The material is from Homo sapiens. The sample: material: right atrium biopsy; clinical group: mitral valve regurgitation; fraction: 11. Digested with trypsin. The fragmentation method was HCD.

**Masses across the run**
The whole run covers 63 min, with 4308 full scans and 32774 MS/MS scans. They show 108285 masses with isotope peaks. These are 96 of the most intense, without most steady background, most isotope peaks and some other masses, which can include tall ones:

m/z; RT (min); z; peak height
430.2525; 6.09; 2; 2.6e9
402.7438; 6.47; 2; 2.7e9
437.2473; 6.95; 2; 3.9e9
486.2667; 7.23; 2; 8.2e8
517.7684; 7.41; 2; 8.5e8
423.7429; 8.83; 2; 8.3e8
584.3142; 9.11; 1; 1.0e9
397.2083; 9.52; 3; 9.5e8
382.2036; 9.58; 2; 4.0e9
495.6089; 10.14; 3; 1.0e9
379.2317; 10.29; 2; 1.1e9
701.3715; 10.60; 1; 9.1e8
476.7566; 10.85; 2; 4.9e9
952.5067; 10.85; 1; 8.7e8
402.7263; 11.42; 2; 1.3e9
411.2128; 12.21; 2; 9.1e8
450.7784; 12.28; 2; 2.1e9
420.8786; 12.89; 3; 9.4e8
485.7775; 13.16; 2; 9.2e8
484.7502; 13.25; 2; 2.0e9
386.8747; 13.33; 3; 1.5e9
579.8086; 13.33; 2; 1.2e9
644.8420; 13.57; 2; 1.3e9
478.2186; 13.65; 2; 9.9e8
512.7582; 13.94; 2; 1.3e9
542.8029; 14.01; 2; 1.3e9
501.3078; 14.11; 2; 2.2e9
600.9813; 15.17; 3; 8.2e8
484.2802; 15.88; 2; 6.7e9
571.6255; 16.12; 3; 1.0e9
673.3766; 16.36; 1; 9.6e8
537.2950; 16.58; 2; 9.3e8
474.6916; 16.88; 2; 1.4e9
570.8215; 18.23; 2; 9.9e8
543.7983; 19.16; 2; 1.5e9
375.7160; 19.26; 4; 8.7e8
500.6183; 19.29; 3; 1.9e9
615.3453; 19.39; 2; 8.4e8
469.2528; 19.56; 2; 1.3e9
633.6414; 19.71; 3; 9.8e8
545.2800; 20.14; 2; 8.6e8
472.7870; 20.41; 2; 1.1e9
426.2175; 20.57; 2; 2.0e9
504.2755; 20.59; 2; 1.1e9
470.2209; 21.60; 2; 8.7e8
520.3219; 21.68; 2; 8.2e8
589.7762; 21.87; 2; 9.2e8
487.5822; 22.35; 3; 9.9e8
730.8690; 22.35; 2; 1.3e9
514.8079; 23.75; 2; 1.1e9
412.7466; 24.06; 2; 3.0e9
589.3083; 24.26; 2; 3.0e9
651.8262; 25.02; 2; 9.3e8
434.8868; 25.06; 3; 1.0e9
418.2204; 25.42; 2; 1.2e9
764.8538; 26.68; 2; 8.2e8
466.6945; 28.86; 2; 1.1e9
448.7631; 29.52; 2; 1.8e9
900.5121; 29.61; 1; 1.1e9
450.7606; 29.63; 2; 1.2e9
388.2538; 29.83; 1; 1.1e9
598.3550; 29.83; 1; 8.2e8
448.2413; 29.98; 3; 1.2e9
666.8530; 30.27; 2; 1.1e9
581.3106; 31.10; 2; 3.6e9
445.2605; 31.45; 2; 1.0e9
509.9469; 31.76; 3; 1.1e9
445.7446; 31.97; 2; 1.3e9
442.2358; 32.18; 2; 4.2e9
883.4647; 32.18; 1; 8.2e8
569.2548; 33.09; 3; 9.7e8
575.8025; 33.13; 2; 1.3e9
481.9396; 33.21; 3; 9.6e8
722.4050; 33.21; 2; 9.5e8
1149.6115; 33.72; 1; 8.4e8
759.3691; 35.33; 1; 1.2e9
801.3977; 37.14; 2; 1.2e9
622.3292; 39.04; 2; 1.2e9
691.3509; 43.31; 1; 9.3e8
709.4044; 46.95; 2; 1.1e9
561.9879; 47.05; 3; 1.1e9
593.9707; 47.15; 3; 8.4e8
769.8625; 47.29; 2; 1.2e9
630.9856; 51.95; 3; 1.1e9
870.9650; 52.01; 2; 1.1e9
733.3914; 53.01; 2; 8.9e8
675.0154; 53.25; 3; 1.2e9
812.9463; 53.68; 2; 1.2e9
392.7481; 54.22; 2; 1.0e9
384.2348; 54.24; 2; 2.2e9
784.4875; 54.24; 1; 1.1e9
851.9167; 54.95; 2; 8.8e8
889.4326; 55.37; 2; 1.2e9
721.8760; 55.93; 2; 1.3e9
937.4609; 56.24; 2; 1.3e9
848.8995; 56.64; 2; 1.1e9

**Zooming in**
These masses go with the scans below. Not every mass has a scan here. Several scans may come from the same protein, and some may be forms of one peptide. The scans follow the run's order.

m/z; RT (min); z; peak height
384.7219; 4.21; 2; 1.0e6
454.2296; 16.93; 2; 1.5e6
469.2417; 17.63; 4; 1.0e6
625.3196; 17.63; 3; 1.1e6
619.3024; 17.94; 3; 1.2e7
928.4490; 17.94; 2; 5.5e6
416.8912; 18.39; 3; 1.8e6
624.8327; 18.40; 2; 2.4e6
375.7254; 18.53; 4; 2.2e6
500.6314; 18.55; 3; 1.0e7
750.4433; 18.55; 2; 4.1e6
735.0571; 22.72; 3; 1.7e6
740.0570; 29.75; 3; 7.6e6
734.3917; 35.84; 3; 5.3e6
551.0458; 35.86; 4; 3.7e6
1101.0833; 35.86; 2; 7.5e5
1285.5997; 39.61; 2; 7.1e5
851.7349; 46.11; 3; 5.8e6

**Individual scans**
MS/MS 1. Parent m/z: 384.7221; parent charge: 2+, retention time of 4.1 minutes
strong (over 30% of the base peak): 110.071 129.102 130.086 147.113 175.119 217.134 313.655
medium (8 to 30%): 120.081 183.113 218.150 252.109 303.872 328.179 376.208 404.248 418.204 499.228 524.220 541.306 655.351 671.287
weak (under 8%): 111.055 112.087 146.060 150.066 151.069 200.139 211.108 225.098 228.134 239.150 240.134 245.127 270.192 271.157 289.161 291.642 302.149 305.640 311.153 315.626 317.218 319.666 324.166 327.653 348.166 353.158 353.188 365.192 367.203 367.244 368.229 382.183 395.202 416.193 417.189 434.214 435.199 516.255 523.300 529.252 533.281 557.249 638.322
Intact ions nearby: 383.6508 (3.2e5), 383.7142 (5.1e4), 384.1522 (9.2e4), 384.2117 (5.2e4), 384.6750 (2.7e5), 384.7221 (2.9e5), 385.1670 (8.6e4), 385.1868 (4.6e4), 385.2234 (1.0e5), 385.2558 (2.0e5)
Peptide candidates:
  LNHSVAK | secure, 99%
Source protein: SNARE-associated protein Snapin (SNAPIN, O95295)
Fragment ions:
147.113 y1 +K
218.150 y2 +A
317.218 y3 +V
404.248 y4 +S
541.306 y5 +H
271.157 y5++
655.351 y6 +N
328.179 y6++
228.134 b2 +LN
365.192 b3 +H
129.102 y1-H2O
130.086 y1-NH3
523.300 y5-H2O
638.322 y6-NH3
319.666 y6-NH3++
211.108 b2-NH3
348.166 b3-NH3
434.214 b4-H2O
435.199 b4-NH3
533.281 b5-H2O
200.139 a2
376.208 precursor-NH3++
225.098 int. HS
252.109 int. NH
324.166 int. HSV
395.202 int. HSVA
110.071 immonium H

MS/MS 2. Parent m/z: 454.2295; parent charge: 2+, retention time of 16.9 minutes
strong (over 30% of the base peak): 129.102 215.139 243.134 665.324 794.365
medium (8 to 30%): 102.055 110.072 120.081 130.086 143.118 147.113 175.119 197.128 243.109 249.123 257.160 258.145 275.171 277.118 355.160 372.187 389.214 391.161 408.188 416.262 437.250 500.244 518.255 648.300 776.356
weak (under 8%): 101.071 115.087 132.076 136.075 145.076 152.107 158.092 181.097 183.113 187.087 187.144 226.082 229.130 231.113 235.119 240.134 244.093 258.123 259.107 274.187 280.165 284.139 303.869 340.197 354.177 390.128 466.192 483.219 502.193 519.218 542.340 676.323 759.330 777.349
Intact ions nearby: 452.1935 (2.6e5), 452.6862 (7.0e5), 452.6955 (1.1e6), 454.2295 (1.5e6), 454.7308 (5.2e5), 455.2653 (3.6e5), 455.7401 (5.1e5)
Peptide candidates:
  LEFENQK | secure, 98%
Source protein: Structural maintenance of chromosomes protein 1A (SMC1A, Q14683)
Fragment ions:
147.113 y1 +K
275.171 y2 +Q
389.214 y3 +N
518.255 y4 +E
665.324 y5 +F
794.365 y6 +E
243.134 b2 +LE
129.102 y1-H2O
130.086 y1-NH3
257.160 y2-H2O
258.145 y2-NH3
500.244 y4-H2O
648.300 y5-NH3
776.356 y6-H2O
372.187 b3-H2O
215.139 a2
226.082 int. EN-H2O
243.109 int. NQ
244.093 int. EN
249.123 int. EF-CO
259.107 int. EF-H2O
277.118 int. EF
391.161 int. FEN
519.218 int. FENQ
101.071 immonium Q
102.055 immonium E
120.081 immonium F

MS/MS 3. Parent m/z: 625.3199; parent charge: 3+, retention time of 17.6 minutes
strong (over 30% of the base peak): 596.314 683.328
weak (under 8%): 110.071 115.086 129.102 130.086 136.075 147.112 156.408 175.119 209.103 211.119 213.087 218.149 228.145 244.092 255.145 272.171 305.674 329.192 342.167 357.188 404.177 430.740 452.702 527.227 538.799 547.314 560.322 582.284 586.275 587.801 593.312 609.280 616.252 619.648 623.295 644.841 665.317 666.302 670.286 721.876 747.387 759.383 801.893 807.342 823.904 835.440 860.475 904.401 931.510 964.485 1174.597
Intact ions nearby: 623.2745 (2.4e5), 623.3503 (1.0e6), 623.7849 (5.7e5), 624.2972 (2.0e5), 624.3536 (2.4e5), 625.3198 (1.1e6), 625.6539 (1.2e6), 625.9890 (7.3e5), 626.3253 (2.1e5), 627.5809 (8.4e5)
Peptide candidates:
  AREPRPGLAQDPPGC[Carbamidomethyl]PR | secure, 99%
Source protein: Tyrosine-protein phosphatase non-receptor type 21 (PTPN21, Q16825)
Fragment ions:
175.119 y1 +R
272.171 y2 +P
586.275 y5 +PGC[Carbamidomethyl]
683.328 y6 +P
342.167 y6++
759.383 y14++
823.904 y15++ +E
228.145 b2 +AR
357.188 b3 +E
305.674 b5++ +PR
538.799 b10++
596.314 b11++ +D
644.841 b12++ +P
721.876 b14++ +PG
801.893 b15++ +C[Carbamidomethyl]
255.145 y2-NH3
666.302 y6-NH3
211.119 b2-NH3
593.312 b5-NH3
747.387 b7-NH3
860.475 b8-NH3
430.740 b8-NH3++
931.510 b9-NH3
1174.597 b11-NH3
587.801 b11-NH3++
329.192 a3
619.648 precursor-NH3+++
213.087 int. DP
244.092 int. QD
582.284 int. PGLAQD

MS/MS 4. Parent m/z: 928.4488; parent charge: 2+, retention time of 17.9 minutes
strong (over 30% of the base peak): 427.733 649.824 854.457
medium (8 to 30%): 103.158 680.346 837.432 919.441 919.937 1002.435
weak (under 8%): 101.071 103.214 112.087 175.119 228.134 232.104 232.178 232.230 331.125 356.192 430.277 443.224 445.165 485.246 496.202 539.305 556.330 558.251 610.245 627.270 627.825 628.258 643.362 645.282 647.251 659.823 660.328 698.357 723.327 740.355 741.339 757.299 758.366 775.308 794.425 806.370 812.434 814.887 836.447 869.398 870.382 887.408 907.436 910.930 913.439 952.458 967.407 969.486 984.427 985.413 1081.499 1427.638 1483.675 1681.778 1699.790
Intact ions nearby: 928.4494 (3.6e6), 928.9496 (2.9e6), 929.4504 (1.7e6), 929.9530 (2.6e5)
Peptide candidates:
  LNQSDSIEDPNSPAGRR | secure, 99%
Source protein: Protein Hook homolog 3 (HOOK3, Q86VS8)
Fragment ions:
175.119 y1 +R
556.330 y5
643.362 y6 +S
854.457 y8 +PN
427.733 y8++
969.486 y9 +D
485.246 y9++
649.824 y12++ +SIE
814.887 y15++ +QSD
228.134 b2 +LN
356.192 b3 +Q
443.224 b4 +S
558.251 b5 +D
645.282 b6 +S
758.366 b7 +I
887.408 b8 +E
1002.435 b9 +D
1681.778 b16
539.305 y5-NH3
836.447 y8-H2O
837.432 y8-NH3
952.458 y9-NH3
1483.675 y14-NH3
806.370 y15-NH3++
627.270 b6-H2O
628.258 b6-NH3
740.355 b7-H2O
741.339 b7-NH3
869.398 b8-H2O
870.382 b8-NH3
984.427 b9-H2O
985.413 b9-NH3
919.441 precursor-H2O++
919.937 precursor-NH3++
331.125 int. QSD
445.165 int. NQSD
101.071 immonium Q
112.087 immonium R-NH3

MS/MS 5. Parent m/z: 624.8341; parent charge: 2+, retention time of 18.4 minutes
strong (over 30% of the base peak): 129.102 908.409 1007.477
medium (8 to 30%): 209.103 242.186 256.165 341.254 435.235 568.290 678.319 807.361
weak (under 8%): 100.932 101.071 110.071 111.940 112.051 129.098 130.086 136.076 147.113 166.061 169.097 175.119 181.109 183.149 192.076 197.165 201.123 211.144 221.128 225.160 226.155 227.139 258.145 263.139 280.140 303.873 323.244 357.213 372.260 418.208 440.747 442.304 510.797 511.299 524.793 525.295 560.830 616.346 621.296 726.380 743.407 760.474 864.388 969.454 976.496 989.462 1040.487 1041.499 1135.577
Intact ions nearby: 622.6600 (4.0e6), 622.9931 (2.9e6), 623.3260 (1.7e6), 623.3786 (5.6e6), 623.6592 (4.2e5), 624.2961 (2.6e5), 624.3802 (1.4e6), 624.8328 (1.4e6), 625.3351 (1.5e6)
Peptide candidates:
  LKVTEGGEPYR | secure, 99%
Source protein: Neutral alpha-glucosidase AB (GANAB, Q14697)
Fragment ions:
175.119 y1 +R
435.235 y3 +PY
621.296 y5 +GE
678.319 y6 +G
807.361 y7 +E
908.409 y8 +T
1007.477 y9 +V
1135.577 y10 +K
568.290 y10++
242.186 b2 +LK
341.254 b3 +V
442.304 b4 +T
418.208 y3-NH3
989.462 y9-H2O
225.160 b2-NH3
323.244 b3-H2O
201.123 int. VT
136.076 immonium Y

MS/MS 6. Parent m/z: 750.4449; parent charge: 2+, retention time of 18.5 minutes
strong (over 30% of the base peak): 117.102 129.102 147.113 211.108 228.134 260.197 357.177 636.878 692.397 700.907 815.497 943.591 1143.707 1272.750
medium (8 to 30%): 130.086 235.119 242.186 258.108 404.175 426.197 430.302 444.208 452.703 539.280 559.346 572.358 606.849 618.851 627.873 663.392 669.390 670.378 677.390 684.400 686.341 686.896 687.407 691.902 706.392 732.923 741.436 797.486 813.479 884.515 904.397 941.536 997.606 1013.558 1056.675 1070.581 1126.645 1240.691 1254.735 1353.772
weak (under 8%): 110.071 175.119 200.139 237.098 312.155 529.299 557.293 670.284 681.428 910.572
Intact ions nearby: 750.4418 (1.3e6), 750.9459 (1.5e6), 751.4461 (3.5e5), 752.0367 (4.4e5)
Peptide candidates:
  VQESLKKQEGLLK | secure, 99%
Source protein: Programmed cell death 6-interacting protein (PDCD6IP, Q8WUM4)
Fragment ions:
147.113 y1 +K
260.197 y2 +L
430.302 y4 +GL
559.346 y5 +E
687.407 y6 +Q
815.497 y7 +K
943.591 y8 +K
1056.675 y9 +L
1143.707 y10 +S
572.358 y10++
1272.750 y11 +E
636.878 y11++
700.907 y12++ +Q
228.134 b2 +VQ
357.177 b3 +E
444.208 b4 +S
557.293 b5 +L
813.479 b7 +KK
941.536 b8 +Q
1070.581 b9 +E
1240.691 b11 +GL
1353.772 b12 +L
677.390 b12++
129.102 y1-H2O
130.086 y1-NH3
242.186 y2-H2O
669.390 y6-H2O
670.378 y6-NH3
797.486 y7-H2O
1254.735 y11-H2O
627.873 y11-H2O++
691.902 y12-H2O++
692.397 y12-NH3++
211.108 b2-NH3
426.197 b4-H2O
539.280 b5-H2O
200.139 a2
529.299 a5
741.436 precursor-H2O++
258.108 int. QE

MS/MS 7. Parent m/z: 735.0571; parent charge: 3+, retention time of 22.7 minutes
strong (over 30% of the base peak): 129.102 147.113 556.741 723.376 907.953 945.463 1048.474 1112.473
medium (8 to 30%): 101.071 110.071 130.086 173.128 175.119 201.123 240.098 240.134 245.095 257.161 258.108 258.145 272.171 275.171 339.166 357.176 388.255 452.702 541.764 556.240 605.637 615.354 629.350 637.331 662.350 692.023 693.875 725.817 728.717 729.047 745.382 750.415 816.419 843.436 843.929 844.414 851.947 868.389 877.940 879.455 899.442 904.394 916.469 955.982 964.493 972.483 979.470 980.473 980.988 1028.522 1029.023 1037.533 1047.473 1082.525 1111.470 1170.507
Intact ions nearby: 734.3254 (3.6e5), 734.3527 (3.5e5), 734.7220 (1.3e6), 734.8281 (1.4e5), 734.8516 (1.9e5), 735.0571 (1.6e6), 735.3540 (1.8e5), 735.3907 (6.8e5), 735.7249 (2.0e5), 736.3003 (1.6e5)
Peptide candidates:
  KLEEHLEKLHEANNELQK via the M+1 peak | secure, 99%
Source protein: Protein Hook homolog 3 (HOOK3, Q86VS8)
Fragment ions:
147.113 y1 +K
275.171 y2 +Q
388.255 y3 +L
745.382 y6 +NNE
816.419 y7 +A
945.463 y8 +E
1082.525 y9 +H
541.764 y9++
662.350 y11++ +KL
851.947 y14++ +HLE
916.469 y15++ +E
980.988 y16++ +E
1037.533 y17++ +L
692.023 y17+++
637.331 b5
750.415 b6 +L
879.455 b7 +E
629.350 b10++ +KLH
693.875 b11++ +E
843.436 b14++ +ANN
907.953 b15++ +E
964.493 b16++ +L
1028.522 b17++ +Q
129.102 y1-H2O
130.086 y1-NH3
257.161 y2-H2O
258.145 y2-NH3
972.483 y16-NH3++
1029.023 y17-NH3++
899.442 b15-NH3++
955.982 b16-NH3++
728.717 precursor-H2O+++
729.047 precursor-NH3+++
339.166 int. NEL-H2O
357.176 int. NEL
101.071 immonium Q
110.071 immonium H

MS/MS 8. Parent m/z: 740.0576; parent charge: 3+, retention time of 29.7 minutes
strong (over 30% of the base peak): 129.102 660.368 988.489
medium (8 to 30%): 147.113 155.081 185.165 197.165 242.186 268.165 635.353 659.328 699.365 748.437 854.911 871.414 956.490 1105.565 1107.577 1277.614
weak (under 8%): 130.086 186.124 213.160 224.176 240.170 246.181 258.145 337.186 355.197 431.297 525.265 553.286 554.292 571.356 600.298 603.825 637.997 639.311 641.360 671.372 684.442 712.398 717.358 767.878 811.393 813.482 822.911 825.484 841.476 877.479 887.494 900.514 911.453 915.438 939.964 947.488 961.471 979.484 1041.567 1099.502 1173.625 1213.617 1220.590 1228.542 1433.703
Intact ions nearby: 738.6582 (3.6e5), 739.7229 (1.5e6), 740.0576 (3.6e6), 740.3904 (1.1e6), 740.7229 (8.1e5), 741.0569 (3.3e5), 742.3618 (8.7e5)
Peptide candidates:
  KIPGISSTGVGDGGNELGM[Oxidation]GKVK via the M+1 peak | secure, 99%
Source protein: D-glutamate cyclase, mitochondrial (DGLUCY, Q7Z3D6)
Fragment ions:
147.113 y1 +K
246.181 y2 +V
431.297 y4 +GK
635.353 y6 +GM[Oxidation]
748.437 y7 +L
877.479 y8 +E
1105.565 y11 +GGN
553.286 y11++
1220.590 y12 +D
1277.614 y13 +G
639.311 y13++
1433.703 y15 +GV
717.358 y15++
767.878 y16++ +T
811.393 y17++ +S
854.911 y18++ +S
911.453 y19++ +I
939.964 y20++ +G
988.489 y21++ +P
659.328 y21+++
242.186 b2 +KI
841.476 b9
129.102 y1-H2O
130.086 y1-NH3
571.356 y6-CH4SO
684.442 y7-CH4SO
1041.567 y11-CH4SO
1213.617 y13-CH4SO
822.911 y18-CH4SO++
956.490 y21-CH4SO++
979.484 y21-H2O++
224.176 b2-H2O
813.482 a9
258.145 int. GIS
268.165 int. IPG
355.197 int. PGIS

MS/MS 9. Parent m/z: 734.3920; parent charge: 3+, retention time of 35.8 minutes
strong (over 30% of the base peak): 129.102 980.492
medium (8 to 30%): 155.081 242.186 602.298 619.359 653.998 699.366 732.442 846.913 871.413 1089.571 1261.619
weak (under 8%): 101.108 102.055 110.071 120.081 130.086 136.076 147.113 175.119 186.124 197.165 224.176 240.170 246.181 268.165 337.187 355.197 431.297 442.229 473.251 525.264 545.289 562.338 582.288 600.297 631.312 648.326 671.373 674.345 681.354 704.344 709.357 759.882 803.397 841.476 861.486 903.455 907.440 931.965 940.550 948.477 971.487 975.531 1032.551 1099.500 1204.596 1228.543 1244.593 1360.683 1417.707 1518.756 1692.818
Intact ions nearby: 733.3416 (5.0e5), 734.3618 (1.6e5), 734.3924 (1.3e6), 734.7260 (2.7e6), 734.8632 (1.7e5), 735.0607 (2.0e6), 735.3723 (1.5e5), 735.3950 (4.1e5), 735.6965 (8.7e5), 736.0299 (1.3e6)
Peptide candidates:
  KIPGISSTGVGDGGNELGMGKVK | secure, 99%
Source protein: D-glutamate cyclase, mitochondrial (DGLUCY, Q7Z3D6)
Fragment ions:
147.113 y1 +K
246.181 y2 +V
431.297 y4 +GK
562.338 y5 +M
619.359 y6 +G
732.442 y7 +L
861.486 y8 +E
975.531 y9 +N
1032.551 y10 +G
1089.571 y11 +G
545.289 y11++
1204.596 y12 +D
1261.619 y13 +G
631.312 y13++
1360.683 y14 +V
1417.707 y15 +G
709.357 y15++
1518.756 y16 +T
759.882 y16++
803.397 y17++ +S
1692.818 y18 +S
846.913 y18++
903.455 y19++ +I
931.965 y20++ +G
980.492 y21++ +P
653.998 y21+++
242.186 b2 +KI
841.476 b9
940.550 b10 +V
129.102 y1-H2O
130.086 y1-NH3
1244.593 y13-NH3
971.487 y21-H2O++
224.176 b2-H2O
101.108 a1
155.081 int. PG
186.124 int. GK
268.165 int. IPG
355.197 int. PGIS
442.229 int. PGISS
102.055 immonium E

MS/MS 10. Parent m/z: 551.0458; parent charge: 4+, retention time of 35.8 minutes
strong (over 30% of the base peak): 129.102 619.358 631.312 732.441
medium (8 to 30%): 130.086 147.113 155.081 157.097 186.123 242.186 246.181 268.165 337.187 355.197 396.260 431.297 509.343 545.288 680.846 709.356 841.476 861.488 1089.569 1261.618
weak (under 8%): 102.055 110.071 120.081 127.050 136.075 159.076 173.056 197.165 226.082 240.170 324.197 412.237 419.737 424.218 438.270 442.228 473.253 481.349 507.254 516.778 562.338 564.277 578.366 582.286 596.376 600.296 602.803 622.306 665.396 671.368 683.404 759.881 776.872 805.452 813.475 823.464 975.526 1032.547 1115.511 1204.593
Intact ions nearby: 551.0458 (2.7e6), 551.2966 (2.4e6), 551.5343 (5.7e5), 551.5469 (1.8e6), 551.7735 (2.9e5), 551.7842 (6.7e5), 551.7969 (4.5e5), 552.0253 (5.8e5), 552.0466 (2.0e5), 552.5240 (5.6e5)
Same neutral mass as scan 9, in a different charge state and at about the same time. Recurring here: scan 9's y10, y11, y11++, y12, y13, y13++, y15++ and y16++.
Peptide candidates:
  KIPGISSTGVGDGGNELGMGKVK | secure, 99%
Source protein: D-glutamate cyclase, mitochondrial (DGLUCY, Q7Z3D6)
Fragment ions:
147.113 y1 +K
246.181 y2 +V
431.297 y4 +GK
562.338 y5 +M
619.358 y6 +G
732.441 y7 +L
861.488 y8 +E
975.526 y9 +N
1032.547 y10 +G
516.778 y10++
1089.569 y11 +G
545.288 y11++
1204.593 y12 +D
602.803 y12++
1261.618 y13 +G
631.312 y13++
680.846 y14++ +V
709.356 y15++ +G
759.881 y16++ +T
242.186 b2 +KI
396.260 b4 +PG
509.343 b5 +I
596.376 b6 +S
683.404 b7 +S
841.476 b9 +TG
129.102 y1-H2O
130.086 y1-NH3
622.306 y13-H2O++
578.366 b6-H2O
665.396 b7-H2O
823.464 b9-H2O
412.237 b9-H2O++
481.349 a5
813.475 a9
155.081 int. PG
157.097 int. GV
159.076 int. TG
173.056 int. GD
186.123 int. GK
268.165 int. IPG
355.197 int. PGIS
442.228 int. PGISS
102.055 immonium E

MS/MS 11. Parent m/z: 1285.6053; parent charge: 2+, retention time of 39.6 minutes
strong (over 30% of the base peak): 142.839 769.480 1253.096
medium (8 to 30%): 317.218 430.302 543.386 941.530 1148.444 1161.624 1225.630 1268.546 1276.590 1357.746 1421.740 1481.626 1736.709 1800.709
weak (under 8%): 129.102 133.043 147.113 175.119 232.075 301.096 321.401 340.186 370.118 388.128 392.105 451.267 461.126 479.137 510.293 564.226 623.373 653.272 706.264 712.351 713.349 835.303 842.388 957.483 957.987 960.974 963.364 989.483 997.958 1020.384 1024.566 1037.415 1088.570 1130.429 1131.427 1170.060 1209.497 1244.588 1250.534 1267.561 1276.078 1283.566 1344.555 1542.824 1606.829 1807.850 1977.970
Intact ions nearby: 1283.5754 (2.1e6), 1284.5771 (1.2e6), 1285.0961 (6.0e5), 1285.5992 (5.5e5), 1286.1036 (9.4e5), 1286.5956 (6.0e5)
Peptide candidates:
  AC[Carbamidomethyl]C[Carbamidomethyl]SLGGEQGQPVHM[Oxidation]GDPELLGIK via the M+1 peak | probable, 90%
Source protein: D-glutamate cyclase, mitochondrial (DGLUCY, Q7Z3D6)
Fragment ions:
147.113 y1 +K
317.218 y3 +GI
430.302 y4 +L
543.386 y5 +L
769.480 y7 +PE
941.530 y9 +GD
1088.570 y10 +M[Oxidation]
1225.630 y11 +H
1421.740 y13 +PV
1606.829 y15 +GQ
960.974 y18++ +GEQ
1977.970 y19 +G
989.483 y19++
232.075 b2 +AC[Carbamidomethyl]
392.105 b3 +C[Carbamidomethyl]
479.137 b4 +S
706.264 b7 +LGG
835.303 b8 +E
963.364 b9 +Q
1020.384 b10 +G
1148.444 b11 +Q
1344.555 b13 +PV
1481.626 b14 +H
1800.709 b17 +M[Oxidation]GD
129.102 y1-H2O
1024.566 y10-CH4SO
1161.624 y11-CH4SO
1357.746 y13-CH4SO
1542.824 y15-CH4SO
957.483 y19-CH4SO++
461.126 b4-H2O
1130.429 b11-H2O
1131.427 b11-NH3
1736.709 b17-CH4SO
1253.096 precursor-CH4SO++
1276.078 precursor-H2O++
1276.590 precursor-NH3++
340.186 int. PEL
510.293 int. PELLG
623.373 int. PELLGI
653.272 int. PVHM[Oxidation]GD
133.043 immonium C(cam)
957.987 y19-CH4SO++ isotope

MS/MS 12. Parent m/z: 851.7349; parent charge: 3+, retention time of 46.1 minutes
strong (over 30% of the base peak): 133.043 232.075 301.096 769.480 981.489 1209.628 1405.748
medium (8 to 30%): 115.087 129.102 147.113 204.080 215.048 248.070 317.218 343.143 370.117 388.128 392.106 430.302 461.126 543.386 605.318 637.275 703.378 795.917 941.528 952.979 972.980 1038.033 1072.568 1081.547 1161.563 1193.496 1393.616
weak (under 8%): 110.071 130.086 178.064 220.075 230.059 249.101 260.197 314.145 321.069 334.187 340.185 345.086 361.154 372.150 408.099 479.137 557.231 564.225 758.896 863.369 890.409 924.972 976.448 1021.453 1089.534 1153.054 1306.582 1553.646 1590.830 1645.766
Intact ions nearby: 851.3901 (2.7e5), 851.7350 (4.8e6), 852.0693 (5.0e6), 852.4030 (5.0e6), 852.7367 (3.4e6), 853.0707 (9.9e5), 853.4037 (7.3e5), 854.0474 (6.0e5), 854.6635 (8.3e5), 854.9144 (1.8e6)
Peptide candidates:
  AC[Carbamidomethyl]C[Carbamidomethyl]SLGGEQGQPVHMGDPELLGIK | secure, 99%
Source protein: D-glutamate cyclase, mitochondrial (DGLUCY, Q7Z3D6)
Fragment ions:
147.113 y1 +K
260.197 y2 +I
317.218 y3 +G
430.302 y4 +L
543.386 y5 +L
769.480 y7 +PE
941.528 y9 +GD
1072.568 y10 +M
1209.628 y11 +H
605.318 y11++
1405.748 y13 +PV
703.378 y13++
1590.830 y15 +GQ
795.917 y15++
952.979 y18++ +GEQ
981.489 y19++ +G
1038.033 y20++ +L
1081.547 y21++ +S
1161.563 y22++ +C[Carbamidomethyl]
232.075 b2 +AC[Carbamidomethyl]
392.106 b3 +C[Carbamidomethyl]
479.137 b4 +S
129.102 y1-H2O
130.086 y1-NH3
758.896 y14-NH3++
972.980 y19-NH3++
1153.054 y22-NH3++
461.126 b4-H2O
204.080 a2
220.075 int. C[Carbamidomethyl]S-CO
230.059 int. C[Carbamidomethyl]S-H2O
248.070 int. C[Carbamidomethyl]S
314.145 int. QGQ
321.069 int. C[Carbamidomethyl]C[Carbamidomethyl]
334.187 int. PVH
340.185 int. PEL
343.143 int. C[Carbamidomethyl]SL-H2O
361.154 int. C[Carbamidomethyl]SL
372.150 int. GGEQ
408.099 int. C[Carbamidomethyl]C[Carbamidomethyl]S
637.275 int. PVHMGD
110.071 immonium H
133.043 immonium C(cam)

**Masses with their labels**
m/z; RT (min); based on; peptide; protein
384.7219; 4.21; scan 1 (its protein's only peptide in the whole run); LNHSVAK; SNAPIN (rests on one peptide)
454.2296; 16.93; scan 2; LEFENQK; SMC1A
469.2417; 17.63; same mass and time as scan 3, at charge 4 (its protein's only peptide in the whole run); AREPRPGLAQDPPGC[Carbamidomethyl]PR; PTPN21 (rests on one peptide)
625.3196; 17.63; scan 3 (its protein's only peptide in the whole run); AREPRPGLAQDPPGC[Carbamidomethyl]PR; PTPN21 (rests on one peptide)
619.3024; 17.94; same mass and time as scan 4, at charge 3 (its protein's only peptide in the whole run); LNQSDSIEDPNSPAGRR; HOOK3 (rests on one peptide)
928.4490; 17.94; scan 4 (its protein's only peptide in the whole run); LNQSDSIEDPNSPAGRR; HOOK3 (rests on one peptide)
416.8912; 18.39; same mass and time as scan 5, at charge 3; LKVTEGGEPYR; GANAB
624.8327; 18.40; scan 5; LKVTEGGEPYR; GANAB
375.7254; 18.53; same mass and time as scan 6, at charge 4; VQESLKKQEGLLK; PDCD6IP
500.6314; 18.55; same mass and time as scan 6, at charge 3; VQESLKKQEGLLK; PDCD6IP
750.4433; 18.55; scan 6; VQESLKKQEGLLK; PDCD6IP
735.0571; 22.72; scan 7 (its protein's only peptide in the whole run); KLEEHLEKLHEANNELQK via the M+1 peak; HOOK3 (rests on one peptide)
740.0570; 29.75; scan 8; KIPGISSTGVGDGGNELGM[Oxidation]GKVK via the M+1 peak; DGLUCY
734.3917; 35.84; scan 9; KIPGISSTGVGDGGNELGMGKVK; DGLUCY
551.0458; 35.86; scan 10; KIPGISSTGVGDGGNELGMGKVK; DGLUCY
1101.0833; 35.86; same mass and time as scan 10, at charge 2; KIPGISSTGVGDGGNELGMGKVK; DGLUCY
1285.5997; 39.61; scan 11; AC[Carbamidomethyl]C[Carbamidomethyl]SLGGEQGQPVHM[Oxidation]GDPELLGIK via the M+1 peak; DGLUCY
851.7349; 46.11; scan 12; AC[Carbamidomethyl]C[Carbamidomethyl]SLGGEQGQPVHMGDPELLGIK; DGLUCY

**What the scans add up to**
- Scans 4 and 7: 2 peptides of Protein Hook homolog 3 (HOOK3, Q86VS8). These scans cover residues 227-243 and 547-564 of its 718 residues.
- Scans 8, 9, 10, 11 and 12: 2 peptides of D-glutamate cyclase, mitochondrial (DGLUCY, Q7Z3D6). These scans cover residues 180-203 and 469-491 of its 616 residues.